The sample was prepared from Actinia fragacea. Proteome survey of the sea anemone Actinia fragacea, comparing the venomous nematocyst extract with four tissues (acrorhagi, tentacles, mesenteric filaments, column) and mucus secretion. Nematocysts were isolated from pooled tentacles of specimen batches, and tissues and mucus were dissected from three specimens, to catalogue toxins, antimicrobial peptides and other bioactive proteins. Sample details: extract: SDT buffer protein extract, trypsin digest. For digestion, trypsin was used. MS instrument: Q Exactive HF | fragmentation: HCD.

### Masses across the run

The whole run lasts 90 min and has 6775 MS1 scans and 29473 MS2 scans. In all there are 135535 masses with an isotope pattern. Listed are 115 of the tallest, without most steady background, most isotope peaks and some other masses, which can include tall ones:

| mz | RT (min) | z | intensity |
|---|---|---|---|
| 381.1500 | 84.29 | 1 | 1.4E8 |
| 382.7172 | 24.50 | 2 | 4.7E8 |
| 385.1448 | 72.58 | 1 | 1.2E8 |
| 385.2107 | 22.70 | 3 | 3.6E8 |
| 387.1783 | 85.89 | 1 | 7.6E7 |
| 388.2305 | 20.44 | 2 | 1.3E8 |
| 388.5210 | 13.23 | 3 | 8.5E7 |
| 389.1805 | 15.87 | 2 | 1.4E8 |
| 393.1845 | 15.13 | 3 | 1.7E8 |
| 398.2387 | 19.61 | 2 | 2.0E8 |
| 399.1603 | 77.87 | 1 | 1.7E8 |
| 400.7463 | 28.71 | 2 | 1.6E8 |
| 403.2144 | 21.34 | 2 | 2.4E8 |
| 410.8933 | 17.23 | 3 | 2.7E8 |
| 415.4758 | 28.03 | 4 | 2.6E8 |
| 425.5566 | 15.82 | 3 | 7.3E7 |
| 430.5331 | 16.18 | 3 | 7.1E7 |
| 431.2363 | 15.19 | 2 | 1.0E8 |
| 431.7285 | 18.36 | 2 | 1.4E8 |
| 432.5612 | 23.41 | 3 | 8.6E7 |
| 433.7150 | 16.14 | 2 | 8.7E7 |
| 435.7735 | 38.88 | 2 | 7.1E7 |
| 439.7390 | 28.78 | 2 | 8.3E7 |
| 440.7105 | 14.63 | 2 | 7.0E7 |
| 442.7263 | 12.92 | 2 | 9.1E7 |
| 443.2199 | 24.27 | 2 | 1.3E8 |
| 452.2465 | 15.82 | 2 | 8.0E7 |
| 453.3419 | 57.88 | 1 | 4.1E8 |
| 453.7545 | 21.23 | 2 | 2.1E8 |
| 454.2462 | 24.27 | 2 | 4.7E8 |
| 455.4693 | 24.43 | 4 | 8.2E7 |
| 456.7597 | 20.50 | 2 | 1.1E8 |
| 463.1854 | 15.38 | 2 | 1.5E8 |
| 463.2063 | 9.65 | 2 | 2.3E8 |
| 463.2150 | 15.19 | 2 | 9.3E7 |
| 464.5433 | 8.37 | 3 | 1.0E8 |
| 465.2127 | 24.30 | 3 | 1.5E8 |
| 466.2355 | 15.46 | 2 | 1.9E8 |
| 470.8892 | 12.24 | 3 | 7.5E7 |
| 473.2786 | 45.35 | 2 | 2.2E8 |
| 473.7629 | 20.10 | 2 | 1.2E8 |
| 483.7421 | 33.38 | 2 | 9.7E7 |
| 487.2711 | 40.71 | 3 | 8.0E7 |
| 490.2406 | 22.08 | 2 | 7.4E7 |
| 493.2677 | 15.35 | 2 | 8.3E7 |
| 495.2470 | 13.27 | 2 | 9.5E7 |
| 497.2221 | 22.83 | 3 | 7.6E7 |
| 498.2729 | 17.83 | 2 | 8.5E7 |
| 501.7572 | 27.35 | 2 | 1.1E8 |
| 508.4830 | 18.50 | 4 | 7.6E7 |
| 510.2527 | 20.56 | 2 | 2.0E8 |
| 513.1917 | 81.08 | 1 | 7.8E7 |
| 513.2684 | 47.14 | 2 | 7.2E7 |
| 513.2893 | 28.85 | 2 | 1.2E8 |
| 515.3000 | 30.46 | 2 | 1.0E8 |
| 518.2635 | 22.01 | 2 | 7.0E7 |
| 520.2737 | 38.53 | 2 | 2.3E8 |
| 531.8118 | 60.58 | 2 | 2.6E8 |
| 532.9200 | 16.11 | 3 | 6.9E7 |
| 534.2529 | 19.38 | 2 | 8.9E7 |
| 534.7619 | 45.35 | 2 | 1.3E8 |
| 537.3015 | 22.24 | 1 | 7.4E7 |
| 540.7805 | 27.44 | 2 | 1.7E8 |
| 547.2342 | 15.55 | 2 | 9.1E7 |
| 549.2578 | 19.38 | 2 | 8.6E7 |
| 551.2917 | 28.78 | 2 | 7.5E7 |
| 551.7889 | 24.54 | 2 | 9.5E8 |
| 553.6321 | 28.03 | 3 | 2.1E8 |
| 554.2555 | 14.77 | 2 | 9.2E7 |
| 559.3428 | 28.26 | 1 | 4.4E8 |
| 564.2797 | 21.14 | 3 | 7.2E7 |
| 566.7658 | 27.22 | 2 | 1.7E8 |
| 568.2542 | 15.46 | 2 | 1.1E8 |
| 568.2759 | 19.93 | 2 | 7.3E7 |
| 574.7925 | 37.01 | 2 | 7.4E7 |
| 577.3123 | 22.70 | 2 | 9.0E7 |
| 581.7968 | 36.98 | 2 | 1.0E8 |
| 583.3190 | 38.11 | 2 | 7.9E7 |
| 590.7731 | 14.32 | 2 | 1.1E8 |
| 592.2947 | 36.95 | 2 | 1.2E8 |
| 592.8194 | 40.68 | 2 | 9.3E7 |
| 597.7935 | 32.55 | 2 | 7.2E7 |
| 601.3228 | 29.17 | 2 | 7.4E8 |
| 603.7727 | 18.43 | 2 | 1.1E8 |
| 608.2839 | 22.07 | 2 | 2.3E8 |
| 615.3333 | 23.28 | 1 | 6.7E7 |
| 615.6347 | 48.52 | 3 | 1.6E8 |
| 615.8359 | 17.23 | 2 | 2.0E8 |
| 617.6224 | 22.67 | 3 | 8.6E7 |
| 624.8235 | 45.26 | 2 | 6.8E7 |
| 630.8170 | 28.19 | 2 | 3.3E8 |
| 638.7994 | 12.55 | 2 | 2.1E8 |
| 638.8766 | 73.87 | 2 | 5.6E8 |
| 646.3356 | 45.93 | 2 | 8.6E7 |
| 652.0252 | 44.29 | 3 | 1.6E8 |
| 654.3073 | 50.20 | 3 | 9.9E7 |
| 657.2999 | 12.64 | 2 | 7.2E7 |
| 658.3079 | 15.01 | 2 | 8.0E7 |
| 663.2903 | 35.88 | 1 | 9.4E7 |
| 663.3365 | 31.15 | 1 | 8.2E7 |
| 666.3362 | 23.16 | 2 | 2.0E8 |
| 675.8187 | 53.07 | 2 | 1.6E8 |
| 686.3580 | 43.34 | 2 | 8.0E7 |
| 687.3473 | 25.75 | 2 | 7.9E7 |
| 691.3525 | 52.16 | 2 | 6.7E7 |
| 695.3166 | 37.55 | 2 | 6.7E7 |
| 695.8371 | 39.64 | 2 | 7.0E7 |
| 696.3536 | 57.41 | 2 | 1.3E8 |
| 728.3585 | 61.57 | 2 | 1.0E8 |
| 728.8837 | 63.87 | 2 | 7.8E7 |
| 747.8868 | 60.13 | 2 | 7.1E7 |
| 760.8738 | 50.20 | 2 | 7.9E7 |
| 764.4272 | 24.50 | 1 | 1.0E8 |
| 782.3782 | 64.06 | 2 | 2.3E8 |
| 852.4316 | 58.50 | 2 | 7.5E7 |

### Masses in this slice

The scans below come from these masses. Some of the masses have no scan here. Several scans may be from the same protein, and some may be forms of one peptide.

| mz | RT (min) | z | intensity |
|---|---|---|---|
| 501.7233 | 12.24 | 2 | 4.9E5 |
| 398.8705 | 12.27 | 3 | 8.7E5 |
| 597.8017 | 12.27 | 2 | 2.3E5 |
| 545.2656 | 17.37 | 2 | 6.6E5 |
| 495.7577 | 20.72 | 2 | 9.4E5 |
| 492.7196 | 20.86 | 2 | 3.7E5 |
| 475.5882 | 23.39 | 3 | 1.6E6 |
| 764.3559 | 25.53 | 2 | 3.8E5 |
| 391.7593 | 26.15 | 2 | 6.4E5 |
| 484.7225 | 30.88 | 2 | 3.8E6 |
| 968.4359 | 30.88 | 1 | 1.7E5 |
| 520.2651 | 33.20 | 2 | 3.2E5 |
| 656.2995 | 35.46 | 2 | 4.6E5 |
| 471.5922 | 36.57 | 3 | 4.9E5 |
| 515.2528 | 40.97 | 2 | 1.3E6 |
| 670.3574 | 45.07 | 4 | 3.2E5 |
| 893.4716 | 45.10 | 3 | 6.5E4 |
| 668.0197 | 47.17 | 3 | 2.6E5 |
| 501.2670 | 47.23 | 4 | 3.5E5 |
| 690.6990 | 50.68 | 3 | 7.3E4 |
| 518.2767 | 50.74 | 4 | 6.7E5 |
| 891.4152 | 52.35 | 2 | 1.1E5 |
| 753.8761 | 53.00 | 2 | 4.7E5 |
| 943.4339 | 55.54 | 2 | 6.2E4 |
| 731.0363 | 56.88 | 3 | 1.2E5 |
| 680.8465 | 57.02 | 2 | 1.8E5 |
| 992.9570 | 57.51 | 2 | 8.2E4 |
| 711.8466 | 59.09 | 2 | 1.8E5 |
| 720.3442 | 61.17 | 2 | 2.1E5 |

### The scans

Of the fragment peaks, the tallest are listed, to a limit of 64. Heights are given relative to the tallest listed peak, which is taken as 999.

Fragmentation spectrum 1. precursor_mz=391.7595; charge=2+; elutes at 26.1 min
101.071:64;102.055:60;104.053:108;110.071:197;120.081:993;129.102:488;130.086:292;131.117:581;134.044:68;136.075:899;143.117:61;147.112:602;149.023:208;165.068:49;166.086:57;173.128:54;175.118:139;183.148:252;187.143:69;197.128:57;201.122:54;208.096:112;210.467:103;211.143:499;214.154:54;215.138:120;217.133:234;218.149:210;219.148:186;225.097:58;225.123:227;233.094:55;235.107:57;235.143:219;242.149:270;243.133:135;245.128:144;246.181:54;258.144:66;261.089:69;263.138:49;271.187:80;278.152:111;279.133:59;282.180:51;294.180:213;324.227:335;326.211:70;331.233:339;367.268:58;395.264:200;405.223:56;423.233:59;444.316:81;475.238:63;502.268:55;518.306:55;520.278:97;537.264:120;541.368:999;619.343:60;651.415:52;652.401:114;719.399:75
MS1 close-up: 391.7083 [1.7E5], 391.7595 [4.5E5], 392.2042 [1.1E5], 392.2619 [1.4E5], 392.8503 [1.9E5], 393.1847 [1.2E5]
Leading candidate: IQPLLAK, 0.95
Explained peaks: 147.112 -> y1, 218.149 -> y2, 331.233 -> y3, 444.316 -> y4, 541.368 -> y5, 271.187 -> y5²⁺, 242.149 -> b2, 129.102 -> y1-H2O, 130.086 -> y1-NH3, 201.122 -> y2-NH3, 652.401 -> y6-NH3, 225.123 -> b2-NH3, 214.154 -> a2, 324.227 -> internal PLL, 395.264 -> internal PLLA, 101.071 -> imm(Q)

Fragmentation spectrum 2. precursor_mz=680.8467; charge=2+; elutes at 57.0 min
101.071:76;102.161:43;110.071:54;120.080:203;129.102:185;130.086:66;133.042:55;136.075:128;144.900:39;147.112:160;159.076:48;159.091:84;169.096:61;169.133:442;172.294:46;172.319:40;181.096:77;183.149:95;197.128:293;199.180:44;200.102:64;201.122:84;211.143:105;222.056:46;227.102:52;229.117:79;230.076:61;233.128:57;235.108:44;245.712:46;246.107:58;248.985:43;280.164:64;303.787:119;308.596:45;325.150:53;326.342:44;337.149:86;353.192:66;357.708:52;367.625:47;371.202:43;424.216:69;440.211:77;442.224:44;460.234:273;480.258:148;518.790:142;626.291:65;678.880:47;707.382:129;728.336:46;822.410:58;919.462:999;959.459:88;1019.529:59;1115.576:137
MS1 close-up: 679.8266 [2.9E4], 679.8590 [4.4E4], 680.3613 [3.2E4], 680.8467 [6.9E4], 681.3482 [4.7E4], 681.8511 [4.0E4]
Leading candidate: SGTPVPDVQWFK, 0.99
Explained peaks: 147.112 -> y1, 480.258 -> y3, 707.382 -> y5, 822.410 -> y6, 919.462 -> y7, 460.234 -> y7²⁺, 1115.576 -> y9, 246.107 -> b3, 442.224 -> b5, 129.102 -> y1-H2O, 130.086 -> y1-NH3, 325.150 -> b4-H2O, 424.216 -> b5-H2O, 159.076 -> internal GT, 169.133 -> internal PV-CO, 197.128 -> internal PV, 440.211 -> internal PDVQ, 626.291 -> internal PDVQW, 101.071 -> imm(Q), 120.080 -> imm(F), 159.091 -> imm(W)

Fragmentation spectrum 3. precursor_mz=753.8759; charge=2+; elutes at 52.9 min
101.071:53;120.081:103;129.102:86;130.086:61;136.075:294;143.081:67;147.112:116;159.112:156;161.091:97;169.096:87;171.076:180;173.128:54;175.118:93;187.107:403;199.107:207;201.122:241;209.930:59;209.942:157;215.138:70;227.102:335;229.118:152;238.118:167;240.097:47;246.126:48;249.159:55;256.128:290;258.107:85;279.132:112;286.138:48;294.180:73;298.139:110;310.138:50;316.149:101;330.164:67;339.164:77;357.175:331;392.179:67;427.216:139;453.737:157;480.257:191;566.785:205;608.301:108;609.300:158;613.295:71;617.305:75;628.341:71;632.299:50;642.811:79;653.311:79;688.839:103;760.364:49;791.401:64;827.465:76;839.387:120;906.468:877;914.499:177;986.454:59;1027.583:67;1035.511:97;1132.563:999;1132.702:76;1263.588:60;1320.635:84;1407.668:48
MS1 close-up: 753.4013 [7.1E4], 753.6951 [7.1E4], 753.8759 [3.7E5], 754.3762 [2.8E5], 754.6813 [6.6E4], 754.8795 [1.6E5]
Leading candidate: VSSTPEPTVEWFK, 0.99
Explained peaks: 147.112 -> y1, 294.180 -> y2, 480.257 -> y3, 609.300 -> y4, 906.468 -> y7, 453.737 -> y7²⁺, 1035.511 -> y8, 1132.563 -> y9, 566.785 -> y9²⁺, 617.305 -> y10²⁺, 1320.635 -> y11, 1407.668 -> y12, 187.107 -> b2, 129.102 -> y1-H2O, 130.086 -> y1-NH3, 791.401 -> y6-H2O, 608.301 -> y10-H2O²⁺, 169.096 -> b2-H2O, 256.128 -> b3-H2O, 357.175 -> b4-H2O, 159.112 -> a2, 173.128 -> internal TV-CO, 199.107 -> internal TP, 201.122 -> internal TV, 227.102 -> internal PE, 229.118 -> internal VE, 286.138 -> internal STP, 330.164 -> internal TVE, 427.216 -> internal EPTV, 613.295 -> internal PTVEW, 653.311 -> internal PEPTVE, 760.364 -> internal PTVEWF, 120.081 -> imm(F)

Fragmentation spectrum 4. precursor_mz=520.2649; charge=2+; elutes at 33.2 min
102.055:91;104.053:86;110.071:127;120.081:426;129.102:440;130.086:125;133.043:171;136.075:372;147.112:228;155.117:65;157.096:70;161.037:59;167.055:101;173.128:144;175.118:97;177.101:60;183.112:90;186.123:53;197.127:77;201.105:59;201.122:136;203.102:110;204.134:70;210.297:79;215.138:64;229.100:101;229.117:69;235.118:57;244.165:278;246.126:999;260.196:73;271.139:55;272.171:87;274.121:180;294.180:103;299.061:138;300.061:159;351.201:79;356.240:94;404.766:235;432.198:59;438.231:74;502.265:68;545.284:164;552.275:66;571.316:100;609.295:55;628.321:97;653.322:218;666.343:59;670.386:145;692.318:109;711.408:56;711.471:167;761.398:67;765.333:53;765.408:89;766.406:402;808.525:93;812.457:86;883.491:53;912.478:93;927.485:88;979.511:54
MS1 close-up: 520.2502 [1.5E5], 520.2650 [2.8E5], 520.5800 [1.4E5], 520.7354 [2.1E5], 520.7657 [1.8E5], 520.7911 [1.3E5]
Leading candidate: C(+57.02)IITNSFGK, 0.99
Explained peaks: 147.112 -> y1, 204.134 -> y2, 351.201 -> y3, 438.231 -> y4, 552.275 -> y5, 653.322 -> y6, 766.406 -> y7, 274.121 -> b2, 129.102 -> y1-H2O, 130.086 -> y1-NH3, 186.123 -> y2-H2O, 133.043 -> a1, 246.126 -> a2, 120.081 -> imm(F)
Looks chimeric with: GVNVVIEGPR, charge 2, m/z 520.30; its peaks: 157.096 -> b2, 175.118 -> y1, 271.139 -> b3, 272.171 -> y2, 571.316 -> y5, 670.386 -> y6, 883.491 -> y8

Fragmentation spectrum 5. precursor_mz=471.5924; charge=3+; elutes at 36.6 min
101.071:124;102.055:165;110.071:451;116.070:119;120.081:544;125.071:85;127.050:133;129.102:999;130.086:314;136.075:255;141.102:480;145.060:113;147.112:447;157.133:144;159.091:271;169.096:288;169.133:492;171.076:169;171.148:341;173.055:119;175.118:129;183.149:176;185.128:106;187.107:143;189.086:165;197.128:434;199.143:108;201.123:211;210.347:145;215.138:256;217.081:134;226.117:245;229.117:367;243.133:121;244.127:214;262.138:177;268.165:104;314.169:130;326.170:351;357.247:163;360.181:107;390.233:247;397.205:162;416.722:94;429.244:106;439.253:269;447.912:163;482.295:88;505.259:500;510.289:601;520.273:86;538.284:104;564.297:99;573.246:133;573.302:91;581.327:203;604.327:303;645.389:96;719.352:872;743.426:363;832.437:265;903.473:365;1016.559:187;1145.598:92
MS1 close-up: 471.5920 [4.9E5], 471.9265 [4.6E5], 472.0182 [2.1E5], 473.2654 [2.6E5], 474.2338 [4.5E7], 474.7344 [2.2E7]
Leading candidate: APVELAIDVDKDK, 0.99
Explained peaks: 147.112 -> y1, 262.138 -> y2, 390.233 -> y3, 505.259 -> y4, 604.327 -> y5, 719.352 -> y6, 360.181 -> y6²⁺, 832.437 -> y7, 416.722 -> y7²⁺, 903.473 -> y8, 1016.559 -> y9, 1145.598 -> y10, 573.302 -> y10²⁺, 447.912 -> y12³⁺, 169.096 -> b2, 268.165 -> b3, 397.205 -> b4, 510.289 -> b5, 581.327 -> b6, 129.102 -> y1-H2O, 130.086 -> y1-NH3, 244.127 -> y2-H2O, 187.107 -> y3-NH3²⁺, 564.297 -> y10-H2O²⁺, 141.102 -> a2, 482.295 -> a5, 157.133 -> internal LA-CO, 169.133 -> internal PV-CO, 185.128 -> internal LA, 197.128 -> internal PV, 201.123 -> internal VE-CO, 215.138 -> internal EL-CO, 229.117 -> internal VE, 243.133 -> internal EL, 314.169 -> internal ELA, 326.170 -> internal PVE, 439.253 -> internal PVEL, 102.055 -> imm(E)

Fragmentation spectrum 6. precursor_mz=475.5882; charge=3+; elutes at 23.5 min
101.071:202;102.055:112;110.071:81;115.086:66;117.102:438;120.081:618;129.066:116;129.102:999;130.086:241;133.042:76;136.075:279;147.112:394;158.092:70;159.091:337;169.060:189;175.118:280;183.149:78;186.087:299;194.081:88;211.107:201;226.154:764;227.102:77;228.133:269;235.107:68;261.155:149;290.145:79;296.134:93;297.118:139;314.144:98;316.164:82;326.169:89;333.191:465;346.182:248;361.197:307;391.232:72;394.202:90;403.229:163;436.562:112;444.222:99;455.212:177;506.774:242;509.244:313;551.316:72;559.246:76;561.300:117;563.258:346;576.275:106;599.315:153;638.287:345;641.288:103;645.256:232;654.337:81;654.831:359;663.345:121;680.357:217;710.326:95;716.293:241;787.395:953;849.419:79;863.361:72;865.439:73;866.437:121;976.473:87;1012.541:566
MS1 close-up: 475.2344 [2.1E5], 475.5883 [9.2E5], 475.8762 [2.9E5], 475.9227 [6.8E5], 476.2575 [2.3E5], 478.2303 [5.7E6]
Leading candidate: VQGQPKPEVEWK, 0.99
Explained peaks: 147.112 -> y1, 333.191 -> y2, 561.300 -> y4, 787.395 -> y6, 394.202 -> y6²⁺, 1012.541 -> y8, 506.774 -> y8²⁺, 599.315 -> y10²⁺, 663.345 -> y11²⁺, 228.133 -> b2, 129.102 -> y1-H2O, 130.086 -> y1-NH3, 316.164 -> y2-NH3, 444.222 -> y3-H2O, 654.337 -> y11-H2O²⁺, 654.831 -> y11-NH3²⁺, 211.107 -> b2-NH3, 314.144 -> internal QGQ, 326.169 -> internal PEV, 455.212 -> internal PEVE, 551.316 -> internal PKPEV, 641.288 -> internal PEVEW, 680.357 -> internal PKPEVE, 101.071 -> imm(Q), 102.055 -> imm(E), 159.091 -> imm(W)
Looks chimeric with: SGNRDDAFC(+57.02)IDR, charge 3, m/z 475.88; its peaks: 175.118 -> y1, 290.145 -> y2, 403.229 -> y3, 563.258 -> y4, 645.256 -> b6, 710.326 -> y5, 716.293 -> b7, 863.361 -> b8

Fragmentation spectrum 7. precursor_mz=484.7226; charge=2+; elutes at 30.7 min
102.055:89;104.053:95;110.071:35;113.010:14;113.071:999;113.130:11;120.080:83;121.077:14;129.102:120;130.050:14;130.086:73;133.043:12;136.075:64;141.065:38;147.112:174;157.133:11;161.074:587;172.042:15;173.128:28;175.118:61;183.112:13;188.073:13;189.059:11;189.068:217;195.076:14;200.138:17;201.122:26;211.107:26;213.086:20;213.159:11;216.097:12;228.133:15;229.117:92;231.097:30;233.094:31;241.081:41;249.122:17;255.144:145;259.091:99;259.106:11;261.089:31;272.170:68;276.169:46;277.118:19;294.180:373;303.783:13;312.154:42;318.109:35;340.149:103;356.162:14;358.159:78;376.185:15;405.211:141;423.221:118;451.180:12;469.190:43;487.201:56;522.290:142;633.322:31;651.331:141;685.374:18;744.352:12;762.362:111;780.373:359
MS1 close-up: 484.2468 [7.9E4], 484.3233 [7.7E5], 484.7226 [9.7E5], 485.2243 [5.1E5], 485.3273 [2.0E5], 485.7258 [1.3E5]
Leading candidate: GMEEVEFK, 0.99
Explained peaks: 147.112 -> y1, 294.180 -> y2, 423.221 -> y3, 522.290 -> y4, 651.331 -> y5, 780.373 -> y6, 189.068 -> b2, 318.109 -> b3, 129.102 -> y1-H2O, 130.086 -> y1-NH3, 276.169 -> y2-H2O, 405.211 -> y3-H2O, 633.322 -> y5-H2O, 762.362 -> y6-H2O, 161.074 -> a2, 201.122 -> internal EV-CO, 211.107 -> internal EV-H2O, 229.117 -> internal EV, 231.097 -> internal EE-CO, 233.094 -> internal ME-CO, 241.081 -> internal EE-H2O, 249.122 -> internal EF-CO, 259.091 -> internal EE, 259.106 -> internal EF-H2O, 261.089 -> internal ME, 277.118 -> internal EF, 340.149 -> internal EEV-H2O, 358.159 -> internal EEV, 376.185 -> internal VEF, 487.201 -> internal EEVE, 102.055 -> imm(E), 104.053 -> imm(M), 120.080 -> imm(F)

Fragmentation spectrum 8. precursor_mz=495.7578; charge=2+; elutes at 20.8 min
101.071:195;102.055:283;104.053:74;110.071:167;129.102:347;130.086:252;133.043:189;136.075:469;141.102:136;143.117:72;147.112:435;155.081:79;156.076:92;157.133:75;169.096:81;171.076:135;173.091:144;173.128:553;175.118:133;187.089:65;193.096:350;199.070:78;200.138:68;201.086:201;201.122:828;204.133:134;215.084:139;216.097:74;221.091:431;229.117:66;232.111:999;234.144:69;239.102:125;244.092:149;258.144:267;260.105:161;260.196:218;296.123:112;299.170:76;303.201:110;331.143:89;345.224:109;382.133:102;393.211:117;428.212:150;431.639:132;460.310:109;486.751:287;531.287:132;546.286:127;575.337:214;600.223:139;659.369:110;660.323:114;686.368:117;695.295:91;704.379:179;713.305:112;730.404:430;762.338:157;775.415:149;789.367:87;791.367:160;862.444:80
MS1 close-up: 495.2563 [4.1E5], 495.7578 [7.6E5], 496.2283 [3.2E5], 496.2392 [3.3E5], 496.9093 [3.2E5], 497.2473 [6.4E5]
Leading candidate: C(+57.02)VAINEVGK at M+1, 0.99
Explained peaks: 147.112 -> y1, 204.133 -> y2, 303.201 -> y3, 546.286 -> y5, 659.369 -> y6, 730.404 -> y7, 260.105 -> b2, 331.143 -> b3, 129.102 -> y1-H2O, 130.086 -> y1-NH3, 133.043 -> a1, 232.111 -> a2, 299.170 -> internal AIN, 428.212 -> internal AINE, 102.055 -> imm(E)

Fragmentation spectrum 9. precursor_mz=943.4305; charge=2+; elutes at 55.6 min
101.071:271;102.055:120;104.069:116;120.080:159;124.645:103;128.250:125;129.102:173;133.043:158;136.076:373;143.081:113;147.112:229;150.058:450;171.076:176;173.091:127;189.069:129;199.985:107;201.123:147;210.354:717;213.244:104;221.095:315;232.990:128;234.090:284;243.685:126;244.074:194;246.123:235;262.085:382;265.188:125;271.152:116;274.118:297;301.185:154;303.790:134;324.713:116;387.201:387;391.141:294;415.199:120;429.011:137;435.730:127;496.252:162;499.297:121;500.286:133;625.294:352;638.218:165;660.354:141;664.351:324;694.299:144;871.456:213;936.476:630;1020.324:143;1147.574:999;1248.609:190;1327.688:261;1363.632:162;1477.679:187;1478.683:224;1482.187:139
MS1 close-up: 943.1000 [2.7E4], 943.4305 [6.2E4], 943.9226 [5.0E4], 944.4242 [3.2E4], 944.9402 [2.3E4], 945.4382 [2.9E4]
Leading candidate: C(+57.02)TFNDTPNPTIEWYK, 0.90
Explained peaks: 147.112 -> y1, 496.252 -> y3, 625.294 -> y4, 936.476 -> y7, 1147.574 -> y9, 1248.609 -> y10, 1363.632 -> y11, 1477.679 -> y12, 262.085 -> b2, 638.218 -> b5, 129.102 -> y1-H2O, 244.074 -> b2-H2O, 391.141 -> b3-H2O, 133.043 -> a1, 234.090 -> a2, 102.055 -> imm(E), 120.080 -> imm(F), 136.076 -> imm(Y), 1478.683 -> y12 13C

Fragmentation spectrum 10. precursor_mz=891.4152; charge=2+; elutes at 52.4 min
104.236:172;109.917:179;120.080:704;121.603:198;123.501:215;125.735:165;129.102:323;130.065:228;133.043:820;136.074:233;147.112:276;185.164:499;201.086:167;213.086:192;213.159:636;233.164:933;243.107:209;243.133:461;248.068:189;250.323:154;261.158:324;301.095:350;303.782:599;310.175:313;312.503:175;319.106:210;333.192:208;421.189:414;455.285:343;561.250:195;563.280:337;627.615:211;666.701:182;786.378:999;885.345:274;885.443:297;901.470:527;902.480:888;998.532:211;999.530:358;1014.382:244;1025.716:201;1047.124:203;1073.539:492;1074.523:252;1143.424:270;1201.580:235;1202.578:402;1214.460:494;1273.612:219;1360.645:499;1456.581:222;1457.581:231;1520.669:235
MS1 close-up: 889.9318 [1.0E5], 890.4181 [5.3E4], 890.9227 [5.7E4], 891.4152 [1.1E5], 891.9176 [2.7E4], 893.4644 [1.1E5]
Leading candidate: LVIELAEEDDESEYK, 0.99
Explained peaks: 147.112 -> y1, 310.175 -> y2, 885.345 -> y7, 1014.382 -> y8, 1143.424 -> y9, 1214.460 -> y10, 1456.581 -> y12, 213.159 -> b2, 455.285 -> b4, 129.102 -> y1-H2O, 185.164 -> a2, 136.074 -> imm(Y), 1457.581 -> y12 13C

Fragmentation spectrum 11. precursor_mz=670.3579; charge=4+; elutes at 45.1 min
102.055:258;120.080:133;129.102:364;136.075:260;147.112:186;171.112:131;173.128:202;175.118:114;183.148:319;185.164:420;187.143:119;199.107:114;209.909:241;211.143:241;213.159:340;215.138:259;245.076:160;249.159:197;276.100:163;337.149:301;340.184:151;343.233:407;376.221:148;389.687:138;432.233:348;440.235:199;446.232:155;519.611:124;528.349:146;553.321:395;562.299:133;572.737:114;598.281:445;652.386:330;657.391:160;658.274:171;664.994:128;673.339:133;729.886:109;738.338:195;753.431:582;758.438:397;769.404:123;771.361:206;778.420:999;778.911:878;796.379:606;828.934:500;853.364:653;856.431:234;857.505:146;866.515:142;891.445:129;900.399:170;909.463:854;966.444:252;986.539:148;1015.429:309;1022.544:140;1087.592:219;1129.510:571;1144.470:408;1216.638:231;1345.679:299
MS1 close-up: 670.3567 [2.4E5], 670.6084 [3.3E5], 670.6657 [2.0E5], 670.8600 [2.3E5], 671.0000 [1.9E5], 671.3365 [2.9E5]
Leading candidate: KPEGDAPTIITPLEETEVTEGKPVK, 0.99
Explained peaks: 147.112 -> y1, 343.233 -> y3, 528.349 -> y5, 657.391 -> y6, 758.438 -> y7, 857.505 -> y8, 986.539 -> y9, 1087.592 -> y10, 1216.638 -> y11, 1345.679 -> y12, 673.339 -> y12²⁺, 729.886 -> y13²⁺, 828.934 -> y15²⁺, 598.281 -> b6, 796.379 -> b8, 909.463 -> b9, 1022.544 -> b10, 562.299 -> b11²⁺, 129.102 -> y1-H2O, 769.404 -> y14-H2O²⁺, 389.687 -> b8-H2O²⁺, 891.445 -> b9-H2O, 446.232 -> b9-H2O²⁺, 340.184 -> internal PLE, 102.055 -> imm(E)
Looks chimeric with: ERNEELEDELTVLQHR, charge 3, m/z 670.67; its peaks: 175.118 -> y1, 440.235 -> y3, 553.321 -> y4, 652.386 -> y5, 658.274 -> b5, 753.431 -> y6, 771.361 -> b6, 866.515 -> y7, 900.399 -> b7, 1015.429 -> b8, 1144.470 -> b9

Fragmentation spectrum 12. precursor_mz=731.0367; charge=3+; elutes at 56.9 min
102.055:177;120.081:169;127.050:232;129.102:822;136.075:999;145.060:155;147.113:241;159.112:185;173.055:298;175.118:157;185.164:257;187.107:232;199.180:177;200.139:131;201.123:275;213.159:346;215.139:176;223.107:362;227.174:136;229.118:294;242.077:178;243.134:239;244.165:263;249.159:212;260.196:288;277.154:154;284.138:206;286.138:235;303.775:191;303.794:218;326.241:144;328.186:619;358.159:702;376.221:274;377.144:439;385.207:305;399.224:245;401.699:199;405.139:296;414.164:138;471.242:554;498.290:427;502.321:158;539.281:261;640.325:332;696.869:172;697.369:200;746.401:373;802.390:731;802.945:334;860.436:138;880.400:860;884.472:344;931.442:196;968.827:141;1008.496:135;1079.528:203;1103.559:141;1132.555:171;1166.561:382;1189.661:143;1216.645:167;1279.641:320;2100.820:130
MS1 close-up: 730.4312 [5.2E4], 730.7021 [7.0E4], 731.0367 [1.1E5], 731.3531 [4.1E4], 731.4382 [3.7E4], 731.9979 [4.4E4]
Leading candidate: GDSYYIVILSAKPEDAGTYK at M+1, 0.99
Explained peaks: 147.113 -> y1, 539.281 -> y5, 880.400 -> y8, 1008.496 -> y9, 1079.528 -> y10, 1166.561 -> y11, 1279.641 -> y12, 640.325 -> y12²⁺, 696.869 -> y13²⁺, 746.401 -> y14²⁺, 802.945 -> y15²⁺, 884.472 -> y16²⁺, 173.055 -> b2, 129.102 -> y1-H2O, 242.077 -> b3-H2O, 405.139 -> b4-H2O, 145.060 -> a2, 326.241 -> internal IVI, 376.221 -> internal YIV, 414.164 -> internal SYY, 102.055 -> imm(E), 136.075 -> imm(Y), 697.369 -> y13²⁺ 13C

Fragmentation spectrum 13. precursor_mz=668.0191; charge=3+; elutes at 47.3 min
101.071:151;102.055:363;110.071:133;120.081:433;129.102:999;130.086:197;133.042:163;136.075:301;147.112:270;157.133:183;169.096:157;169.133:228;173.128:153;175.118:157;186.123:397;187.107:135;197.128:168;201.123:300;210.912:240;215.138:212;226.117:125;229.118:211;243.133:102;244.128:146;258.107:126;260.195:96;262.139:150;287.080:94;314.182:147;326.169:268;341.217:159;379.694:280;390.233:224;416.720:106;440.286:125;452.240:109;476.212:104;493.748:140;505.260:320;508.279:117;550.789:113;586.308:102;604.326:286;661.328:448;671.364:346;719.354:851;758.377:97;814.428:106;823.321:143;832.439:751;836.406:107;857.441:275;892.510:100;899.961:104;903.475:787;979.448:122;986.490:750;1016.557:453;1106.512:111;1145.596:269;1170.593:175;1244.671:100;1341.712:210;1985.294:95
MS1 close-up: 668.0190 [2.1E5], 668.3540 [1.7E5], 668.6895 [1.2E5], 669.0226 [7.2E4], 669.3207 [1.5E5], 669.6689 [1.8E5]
Compared with scan 5, this peptide measures about 589.28 Da heavier. The peaks in common include that scan's y4, y5, y6, y7, y7²⁺, y8, y9 and y10. Moved by the same mass: scan 5's b2 to 758.377 (b7 here), b3 to 857.441 (b8 here), b4 to 986.490 (b9 here).
Leading candidate: GKQEFAPVELAIDVDKDK, 0.99
Explained peaks: 147.112 -> y1, 262.139 -> y2, 390.233 -> y3, 505.260 -> y4, 604.326 -> y5, 719.354 -> y6, 832.439 -> y7, 416.720 -> y7²⁺, 903.475 -> y8, 452.240 -> y8²⁺, 1016.557 -> y9, 1145.596 -> y10, 1244.671 -> y11, 1341.712 -> y12, 671.364 -> y12²⁺, 186.123 -> b2, 314.182 -> b3, 661.328 -> b6, 758.377 -> b7, 379.694 -> b7²⁺, 857.441 -> b8, 986.490 -> b9, 493.748 -> b9²⁺, 129.102 -> y1-H2O, 130.086 -> y1-NH3, 244.128 -> y2-H2O, 187.107 -> y3-NH3²⁺, 814.428 -> y7-H2O, 899.961 -> y16-H2O²⁺, 169.096 -> b2-NH3, 169.133 -> internal PV-CO, 197.128 -> internal PV, 201.123 -> internal VE-CO, 215.138 -> internal EL-CO, 229.118 -> internal VE, 243.133 -> internal EL, 258.107 -> internal QE, 326.169 -> internal PVE, 476.212 -> internal QEFA, 101.071 -> imm(Q), 102.055 -> imm(E), 120.081 -> imm(F)

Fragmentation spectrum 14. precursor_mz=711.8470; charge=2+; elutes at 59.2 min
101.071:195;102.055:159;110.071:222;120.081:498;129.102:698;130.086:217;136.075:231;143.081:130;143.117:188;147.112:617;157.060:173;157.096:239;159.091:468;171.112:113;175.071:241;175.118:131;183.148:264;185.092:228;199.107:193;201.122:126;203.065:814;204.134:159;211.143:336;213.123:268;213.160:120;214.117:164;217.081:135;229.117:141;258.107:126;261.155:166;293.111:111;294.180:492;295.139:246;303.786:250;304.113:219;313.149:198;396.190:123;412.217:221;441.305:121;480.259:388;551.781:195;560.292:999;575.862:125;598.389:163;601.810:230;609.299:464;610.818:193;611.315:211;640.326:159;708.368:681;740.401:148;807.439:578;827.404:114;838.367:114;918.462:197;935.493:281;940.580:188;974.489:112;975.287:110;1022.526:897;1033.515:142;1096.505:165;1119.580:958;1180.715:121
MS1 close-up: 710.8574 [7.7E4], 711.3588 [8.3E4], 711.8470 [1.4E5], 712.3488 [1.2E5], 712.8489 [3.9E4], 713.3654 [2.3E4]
Leading candidate: SDTPSQVVEWFK, 0.99
Explained peaks: 147.112 -> y1, 294.180 -> y2, 480.259 -> y3, 609.299 -> y4, 708.368 -> y5, 807.439 -> y6, 935.493 -> y7, 1022.526 -> y8, 1119.580 -> y9, 560.292 -> y9²⁺, 610.818 -> y10²⁺, 203.065 -> b2, 304.113 -> b3, 129.102 -> y1-H2O, 130.086 -> y1-NH3, 918.462 -> y7-NH3, 551.781 -> y9-NH3²⁺, 601.810 -> y10-H2O²⁺, 175.071 -> a2, 157.096 -> internal PS-CO, 171.112 -> internal TP-CO, 185.092 -> internal PS, 199.107 -> internal TP, 201.122 -> internal VE-CO, 217.081 -> internal DT, 229.117 -> internal VE, 295.139 -> internal PSQ-H2O, 313.149 -> internal PSQ, 412.217 -> internal PSQV, 640.326 -> internal PSQVVE, 101.071 -> imm(Q), 102.055 -> imm(E), 120.081 -> imm(F), 159.091 -> imm(W), 611.315 -> y10²⁺ 13C

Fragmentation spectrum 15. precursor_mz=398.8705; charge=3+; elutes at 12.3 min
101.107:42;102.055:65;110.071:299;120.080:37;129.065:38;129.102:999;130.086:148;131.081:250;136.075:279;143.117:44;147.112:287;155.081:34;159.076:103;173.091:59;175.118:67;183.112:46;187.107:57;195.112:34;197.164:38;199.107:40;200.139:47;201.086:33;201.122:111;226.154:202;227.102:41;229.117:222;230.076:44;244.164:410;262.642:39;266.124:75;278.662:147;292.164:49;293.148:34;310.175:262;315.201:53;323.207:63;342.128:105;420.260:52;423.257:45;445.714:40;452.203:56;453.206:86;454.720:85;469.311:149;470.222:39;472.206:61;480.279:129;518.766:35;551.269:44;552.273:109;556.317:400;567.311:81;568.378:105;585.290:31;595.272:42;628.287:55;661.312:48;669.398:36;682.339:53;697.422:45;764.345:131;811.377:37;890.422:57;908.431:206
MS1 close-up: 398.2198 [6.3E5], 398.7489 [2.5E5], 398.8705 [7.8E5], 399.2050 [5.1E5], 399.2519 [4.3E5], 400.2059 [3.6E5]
Leading candidate: SAKPEDSGIYK, 0.99
Explained peaks: 147.112 -> y1, 310.175 -> y2, 423.257 -> y3, 480.279 -> y4, 567.311 -> y5, 682.339 -> y6, 811.377 -> y7, 908.431 -> y8, 454.720 -> y8²⁺, 518.766 -> y9²⁺, 159.076 -> b2, 628.287 -> b6, 129.102 -> y1-H2O, 130.086 -> y1-NH3, 292.164 -> y2-H2O, 293.148 -> y2-NH3, 890.422 -> y8-H2O, 445.714 -> y8-H2O²⁺, 131.081 -> a2, 342.128 -> internal PED, 470.222 -> internal KPED, 101.107 -> imm(K), 102.055 -> imm(E), 136.075 -> imm(Y)

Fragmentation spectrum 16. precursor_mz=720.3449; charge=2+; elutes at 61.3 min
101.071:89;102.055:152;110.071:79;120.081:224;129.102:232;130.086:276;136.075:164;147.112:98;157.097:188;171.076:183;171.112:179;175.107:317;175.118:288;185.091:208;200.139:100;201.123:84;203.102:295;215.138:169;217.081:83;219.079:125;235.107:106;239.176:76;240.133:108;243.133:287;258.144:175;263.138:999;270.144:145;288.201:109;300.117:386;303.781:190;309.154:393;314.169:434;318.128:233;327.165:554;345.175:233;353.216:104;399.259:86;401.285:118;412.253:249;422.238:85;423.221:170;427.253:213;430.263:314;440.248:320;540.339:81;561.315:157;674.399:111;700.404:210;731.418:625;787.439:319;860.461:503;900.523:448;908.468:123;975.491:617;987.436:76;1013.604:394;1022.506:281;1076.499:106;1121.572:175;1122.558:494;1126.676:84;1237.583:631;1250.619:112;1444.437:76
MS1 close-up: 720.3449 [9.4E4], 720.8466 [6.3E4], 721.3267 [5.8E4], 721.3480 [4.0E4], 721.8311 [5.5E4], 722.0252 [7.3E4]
Leading candidate: TTDFDEGLC(+57.02)LLR, 0.99
Explained peaks: 175.118 -> y1, 288.201 -> y2, 401.285 -> y3, 561.315 -> y4, 674.399 -> y5, 731.418 -> y6, 860.461 -> y7, 975.491 -> y8, 1122.558 -> y9, 1237.583 -> y10, 203.102 -> b2, 318.128 -> b3, 185.091 -> b2-H2O, 300.117 -> b3-H2O, 175.107 -> a2, 102.055 -> imm(E), 120.081 -> imm(F)

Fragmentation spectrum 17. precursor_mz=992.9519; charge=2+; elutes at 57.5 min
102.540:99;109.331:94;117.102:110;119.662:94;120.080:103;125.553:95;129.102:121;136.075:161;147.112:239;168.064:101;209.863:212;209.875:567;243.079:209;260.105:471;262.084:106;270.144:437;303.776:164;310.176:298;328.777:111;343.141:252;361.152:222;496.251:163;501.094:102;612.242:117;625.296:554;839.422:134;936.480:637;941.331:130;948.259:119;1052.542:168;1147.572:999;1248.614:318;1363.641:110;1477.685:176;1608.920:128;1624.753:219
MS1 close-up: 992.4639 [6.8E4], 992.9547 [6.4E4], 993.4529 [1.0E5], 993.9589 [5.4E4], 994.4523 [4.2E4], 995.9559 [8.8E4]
Compared with scan 9, this peptide measures about 99.04 Da heavier. The peaks in common include that scan's y1, y3, y4, y7, y9, y10, y11 and y12.
Leading candidate: VC(+57.02)TFNDTPNPTIEWYK, 0.99
Explained peaks: 147.112 -> y1, 310.176 -> y2, 496.251 -> y3, 625.296 -> y4, 839.422 -> y6, 936.480 -> y7, 1147.572 -> y9, 1248.614 -> y10, 1363.641 -> y11, 1477.685 -> y12, 1624.753 -> y13, 260.105 -> b2, 361.152 -> b3, 129.102 -> y1-H2O, 343.141 -> b3-H2O, 262.084 -> internal C(+57.02)T, 120.080 -> imm(F), 136.075 -> imm(Y)

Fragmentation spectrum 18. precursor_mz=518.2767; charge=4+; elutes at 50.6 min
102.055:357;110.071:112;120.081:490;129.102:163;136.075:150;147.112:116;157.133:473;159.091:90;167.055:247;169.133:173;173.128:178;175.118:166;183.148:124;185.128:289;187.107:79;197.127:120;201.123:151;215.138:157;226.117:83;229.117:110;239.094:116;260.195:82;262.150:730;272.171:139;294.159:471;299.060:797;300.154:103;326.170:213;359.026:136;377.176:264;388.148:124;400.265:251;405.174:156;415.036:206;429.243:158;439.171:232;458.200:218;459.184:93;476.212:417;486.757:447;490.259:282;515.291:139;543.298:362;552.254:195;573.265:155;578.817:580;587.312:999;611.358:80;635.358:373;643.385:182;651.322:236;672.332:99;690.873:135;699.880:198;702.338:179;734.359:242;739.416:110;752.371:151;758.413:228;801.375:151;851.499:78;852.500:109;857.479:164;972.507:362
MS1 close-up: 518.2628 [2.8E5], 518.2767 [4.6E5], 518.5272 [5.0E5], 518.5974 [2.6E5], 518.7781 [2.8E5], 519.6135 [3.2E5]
Leading candidate: QEFAPVELAIDVDKDKPR, 0.99
Explained peaks: 175.118 -> y1, 272.171 -> y2, 400.265 -> y3, 515.291 -> y4, 643.385 -> y5, 758.413 -> y6, 857.479 -> y7, 429.243 -> y7²⁺, 972.507 -> y8, 486.757 -> y8²⁺, 543.298 -> y9²⁺, 578.817 -> y10²⁺, 635.358 -> y11²⁺, 699.880 -> y12²⁺, 405.174 -> b3, 476.212 -> b4, 573.265 -> b5, 672.332 -> b6, 801.375 -> b7, 690.873 -> y12-H2O²⁺, 388.148 -> b3-NH3, 458.200 -> b4-H2O, 459.184 -> b4-NH3, 377.176 -> a3, 157.133 -> internal LA-CO, 169.133 -> internal PV-CO, 185.128 -> internal LA, 197.127 -> internal PV, 201.123 -> internal VE-CO, 229.117 -> internal VE, 300.154 -> internal AID, 326.170 -> internal PVE, 102.055 -> imm(E), 120.081 -> imm(F)

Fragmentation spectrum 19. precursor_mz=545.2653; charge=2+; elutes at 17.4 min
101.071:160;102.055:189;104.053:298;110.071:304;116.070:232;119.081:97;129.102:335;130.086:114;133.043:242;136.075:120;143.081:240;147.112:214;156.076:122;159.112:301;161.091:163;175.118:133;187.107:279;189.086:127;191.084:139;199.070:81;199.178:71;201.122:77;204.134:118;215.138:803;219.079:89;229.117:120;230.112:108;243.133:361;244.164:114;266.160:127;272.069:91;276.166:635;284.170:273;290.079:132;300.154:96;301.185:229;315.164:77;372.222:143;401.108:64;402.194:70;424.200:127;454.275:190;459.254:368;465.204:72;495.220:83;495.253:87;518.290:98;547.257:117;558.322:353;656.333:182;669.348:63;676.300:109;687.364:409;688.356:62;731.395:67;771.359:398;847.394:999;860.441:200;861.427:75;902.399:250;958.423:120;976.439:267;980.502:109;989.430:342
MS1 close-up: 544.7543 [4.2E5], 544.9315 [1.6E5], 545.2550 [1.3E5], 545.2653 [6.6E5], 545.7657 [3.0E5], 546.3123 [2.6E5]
Leading candidate: LEC(+57.02)EVSAGPK, 0.99
Explained peaks: 147.112 -> y1, 244.164 -> y2, 301.185 -> y3, 372.222 -> y4, 459.254 -> y5, 558.322 -> y6, 687.364 -> y7, 847.394 -> y8, 424.200 -> y8²⁺, 976.439 -> y9, 243.133 -> b2, 129.102 -> y1-H2O, 130.086 -> y1-NH3, 669.348 -> y7-H2O, 958.423 -> y9-H2O, 215.138 -> a2, 315.164 -> internal VSAG, 102.055 -> imm(E), 133.043 -> imm(C(cam))

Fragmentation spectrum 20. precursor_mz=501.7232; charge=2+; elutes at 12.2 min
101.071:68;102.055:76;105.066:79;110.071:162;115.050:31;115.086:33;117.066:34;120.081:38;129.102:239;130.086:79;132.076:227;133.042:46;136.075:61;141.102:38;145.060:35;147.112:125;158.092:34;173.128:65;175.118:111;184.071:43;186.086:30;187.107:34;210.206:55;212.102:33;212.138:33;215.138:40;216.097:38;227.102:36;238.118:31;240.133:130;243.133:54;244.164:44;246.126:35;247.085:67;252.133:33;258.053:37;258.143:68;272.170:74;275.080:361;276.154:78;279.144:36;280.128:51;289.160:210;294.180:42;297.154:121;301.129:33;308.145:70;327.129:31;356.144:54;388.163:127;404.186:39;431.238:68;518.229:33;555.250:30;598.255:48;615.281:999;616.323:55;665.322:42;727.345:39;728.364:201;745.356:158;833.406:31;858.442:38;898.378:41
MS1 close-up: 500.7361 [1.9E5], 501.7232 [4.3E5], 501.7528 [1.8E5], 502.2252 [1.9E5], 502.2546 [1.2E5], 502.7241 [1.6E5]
Leading candidate: NC(+57.02)IPNDGGR, 0.99
Explained peaks: 175.118 -> y1, 289.160 -> y3, 404.186 -> y4, 518.229 -> y5, 615.281 -> y6, 308.145 -> y6²⁺, 728.364 -> y7, 275.080 -> b2, 388.163 -> b3, 158.092 -> y1-NH3, 598.255 -> y6-NH3, 258.053 -> b2-NH3, 247.085 -> a2, 115.050 -> internal GG, 212.102 -> internal PN, 327.129 -> internal PND, 133.042 -> imm(C(cam))

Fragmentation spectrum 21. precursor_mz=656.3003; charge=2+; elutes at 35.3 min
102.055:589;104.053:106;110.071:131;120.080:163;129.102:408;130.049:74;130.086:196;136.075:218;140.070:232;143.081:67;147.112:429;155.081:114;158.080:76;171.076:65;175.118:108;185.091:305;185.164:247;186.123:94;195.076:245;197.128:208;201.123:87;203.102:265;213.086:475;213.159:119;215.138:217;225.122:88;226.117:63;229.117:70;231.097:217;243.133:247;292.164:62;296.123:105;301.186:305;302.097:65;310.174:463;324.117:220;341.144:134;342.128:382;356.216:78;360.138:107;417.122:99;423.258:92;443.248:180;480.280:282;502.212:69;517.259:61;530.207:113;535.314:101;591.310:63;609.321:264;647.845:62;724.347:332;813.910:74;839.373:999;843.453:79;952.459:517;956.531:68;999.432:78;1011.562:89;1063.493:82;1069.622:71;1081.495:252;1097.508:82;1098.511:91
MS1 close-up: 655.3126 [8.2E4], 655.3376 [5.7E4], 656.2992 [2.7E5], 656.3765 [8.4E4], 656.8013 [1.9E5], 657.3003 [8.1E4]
Leading candidate: ETELDDEGLYK, 0.99
Explained peaks: 147.112 -> y1, 310.174 -> y2, 423.258 -> y3, 480.280 -> y4, 609.321 -> y5, 724.347 -> y6, 839.373 -> y7, 952.459 -> y8, 1081.495 -> y9, 231.097 -> b2, 360.138 -> b3, 129.102 -> y1-H2O, 130.086 -> y1-NH3, 292.164 -> y2-H2O, 591.310 -> y5-H2O, 1063.493 -> y9-H2O, 213.086 -> b2-H2O, 342.128 -> b3-H2O, 102.055 -> a1, 203.102 -> a2, 201.123 -> internal LD-CO, 215.138 -> internal EL-CO, 225.122 -> internal EL-H2O, 229.117 -> internal LD, 243.133 -> internal EL, 302.097 -> internal DEG, 417.122 -> internal DDEG, 136.075 -> imm(Y)

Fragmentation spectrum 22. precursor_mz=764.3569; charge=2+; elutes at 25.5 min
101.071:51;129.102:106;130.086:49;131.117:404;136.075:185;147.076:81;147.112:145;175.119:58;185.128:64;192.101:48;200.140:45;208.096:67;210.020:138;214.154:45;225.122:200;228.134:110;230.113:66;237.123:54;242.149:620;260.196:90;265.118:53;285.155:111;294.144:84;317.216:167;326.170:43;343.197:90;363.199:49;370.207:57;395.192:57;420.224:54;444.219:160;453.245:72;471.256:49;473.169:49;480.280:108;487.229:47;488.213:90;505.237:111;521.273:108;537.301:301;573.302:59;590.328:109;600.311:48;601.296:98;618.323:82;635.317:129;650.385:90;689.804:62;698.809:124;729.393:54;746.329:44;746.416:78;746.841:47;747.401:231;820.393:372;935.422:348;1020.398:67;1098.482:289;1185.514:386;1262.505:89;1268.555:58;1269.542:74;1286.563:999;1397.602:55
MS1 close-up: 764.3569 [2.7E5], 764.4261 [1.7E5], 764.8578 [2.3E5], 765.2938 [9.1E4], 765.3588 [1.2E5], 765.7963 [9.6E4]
Leading candidate: IQTSYDGQNC(+57.02)TLK, 0.99
Explained peaks: 147.112 -> y1, 260.196 -> y2, 521.273 -> y4, 635.317 -> y5, 820.393 -> y7, 935.422 -> y8, 1098.482 -> y9, 1185.514 -> y10, 1286.563 -> y11, 242.149 -> b2, 343.197 -> b3, 129.102 -> y1-H2O, 130.086 -> y1-NH3, 1268.555 -> y11-H2O, 1269.542 -> y11-NH3, 1397.602 -> y12-NH3, 698.809 -> y12-H2O²⁺, 225.122 -> b2-NH3, 326.170 -> b3-NH3, 214.154 -> a2, 230.113 -> internal QT, 101.071 -> imm(Q), 136.075 -> imm(Y)

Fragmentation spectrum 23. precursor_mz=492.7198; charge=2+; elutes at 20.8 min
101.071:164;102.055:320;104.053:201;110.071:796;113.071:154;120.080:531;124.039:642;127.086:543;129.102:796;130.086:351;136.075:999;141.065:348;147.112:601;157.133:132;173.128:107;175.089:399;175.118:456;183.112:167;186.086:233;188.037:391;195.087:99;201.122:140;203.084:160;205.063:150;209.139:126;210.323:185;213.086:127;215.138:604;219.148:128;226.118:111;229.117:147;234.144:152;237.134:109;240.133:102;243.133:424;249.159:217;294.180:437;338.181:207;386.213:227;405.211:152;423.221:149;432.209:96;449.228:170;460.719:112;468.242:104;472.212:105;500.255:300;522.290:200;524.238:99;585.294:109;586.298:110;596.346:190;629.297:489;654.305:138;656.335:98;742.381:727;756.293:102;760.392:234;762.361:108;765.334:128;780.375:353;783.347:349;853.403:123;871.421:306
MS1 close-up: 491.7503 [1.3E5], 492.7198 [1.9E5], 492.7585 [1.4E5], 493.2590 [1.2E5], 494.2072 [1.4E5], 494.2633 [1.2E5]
Relative to scan 7, the neutral mass is about 15.99 Da heavier. Recurring here: scan 7's y1, y2, y3, y4 and y6. Moved by the same mass: that scan's b2 to 205.063.
Leading candidate: GM(+15.99)EEVEFK, 0.99
Explained peaks: 147.112 -> y1, 294.180 -> y2, 423.221 -> y3, 522.290 -> y4, 780.375 -> y6, 205.063 -> b2, 129.102 -> y1-H2O, 130.086 -> y1-NH3, 405.211 -> y3-H2O, 762.361 -> y6-H2O, 141.065 -> b2-CH4SO, 460.719 -> parent-CH4SO²⁺, 102.055 -> imm(E), 104.053 -> imm(M), 120.080 -> imm(F)

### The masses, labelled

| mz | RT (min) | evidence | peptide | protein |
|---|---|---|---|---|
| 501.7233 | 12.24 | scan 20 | NC(+57.02)IPNDGGR | Titin-like isoform X3 (A0A6P8HDK5) |
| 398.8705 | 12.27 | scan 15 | SAKPEDSGIYK | Titin-like isoform X3 (A0A6P8HDK5) |
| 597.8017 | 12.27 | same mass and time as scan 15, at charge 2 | SAKPEDSGIYK | Titin-like isoform X3 (A0A6P8HDK5) |
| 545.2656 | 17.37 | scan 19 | LEC(+57.02)EVSAGPK | Titin-like isoform X3 (A0A6P8HDK5) |
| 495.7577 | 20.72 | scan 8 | C(+57.02)VAINEVGK at M+1 | Titin-like isoform X3 (A0A6P8HDK5) |
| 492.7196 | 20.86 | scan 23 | GM(+15.99)EEVEFK | a variant or close relative of Titin-like isoform X3 (A0A6P8HDK5) |
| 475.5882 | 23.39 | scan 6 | VQGQPKPEVEWK | Titin-like isoform X3 (A0A6P8HDK5) |
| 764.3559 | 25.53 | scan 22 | IQTSYDGQNC(+57.02)TLK | Titin-like isoform X3 (A0A6P8HDK5) |
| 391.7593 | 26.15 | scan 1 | IQPLLAK | Titin-like isoform X3 (A0A6P8HDK5) |
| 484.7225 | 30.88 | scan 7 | GMEEVEFK | a variant or close relative of Titin-like isoform X3 (A0A6P8HDK5) |
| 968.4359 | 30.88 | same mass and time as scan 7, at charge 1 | GMEEVEFK | a variant or close relative of Titin-like isoform X3 (A0A6P8HDK5) |
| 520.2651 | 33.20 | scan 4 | C(+57.02)IITNSFGK | Titin-like isoform X3 (A0A6P8HDK5) |
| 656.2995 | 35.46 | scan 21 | ETELDDEGLYK | Titin-like isoform X3 (A0A6P8HDK5) |
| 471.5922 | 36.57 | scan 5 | APVELAIDVDKDK | Titin-like isoform X3 (A0A6P8HDK5) |
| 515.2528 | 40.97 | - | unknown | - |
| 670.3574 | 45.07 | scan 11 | KPEGDAPTIITPLEETEVTEGKPVK | Titin-like isoform X3 (A0A6P8HDK5) |
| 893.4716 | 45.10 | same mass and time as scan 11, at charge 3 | KPEGDAPTIITPLEETEVTEGKPVK | Titin-like isoform X3 (A0A6P8HDK5) |
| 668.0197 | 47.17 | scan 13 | GKQEFAPVELAIDVDKDK | Titin-like isoform X3 (A0A6P8HDK5) |
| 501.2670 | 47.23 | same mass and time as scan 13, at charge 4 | GKQEFAPVELAIDVDKDK | Titin-like isoform X3 (A0A6P8HDK5) |
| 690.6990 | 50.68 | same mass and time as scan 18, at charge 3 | QEFAPVELAIDVDKDKPR | Titin-like isoform X3 (A0A6P8HDK5) |
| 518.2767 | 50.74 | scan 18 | QEFAPVELAIDVDKDKPR | Titin-like isoform X3 (A0A6P8HDK5) |
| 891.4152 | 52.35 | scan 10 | LVIELAEEDDESEYK | Titin-like isoform X3 (A0A6P8HDK5) |
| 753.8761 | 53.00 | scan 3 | VSSTPEPTVEWFK | Titin-like isoform X3 (A0A6P8HDK5) |
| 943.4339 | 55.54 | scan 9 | C(+57.02)TFNDTPNPTIEWYK | Titin-like isoform X3 (A0A6P8HDK5) |
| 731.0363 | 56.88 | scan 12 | GDSYYIVILSAKPEDAGTYK at M+1 | Titin-like isoform X3 (A0A6P8HDK5) |
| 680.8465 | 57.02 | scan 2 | SGTPVPDVQWFK | Titin-like isoform X3 (A0A6P8HDK5) |
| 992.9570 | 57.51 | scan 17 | VC(+57.02)TFNDTPNPTIEWYK | Titin-like isoform X3 (A0A6P8HDK5) |
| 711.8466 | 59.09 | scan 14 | SDTPSQVVEWFK | Titin-like isoform X3 (A0A6P8HDK5) |
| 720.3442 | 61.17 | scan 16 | TTDFDEGLC(+57.02)LLR | Titin-like isoform X3 (A0A6P8HDK5) |

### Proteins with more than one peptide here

- Scans 1, 2, 3, 4, 5, 6, 7, 8, 9, 10, 11, 12, 13, 14, 15, 16, 17, 18, 19, 20, 21, 22 and 23: 22 peptides of Titin-like isoform X3 (LOC116288075, A0A6P8HDK5, Actinia tenebrosa) or of its close relatives.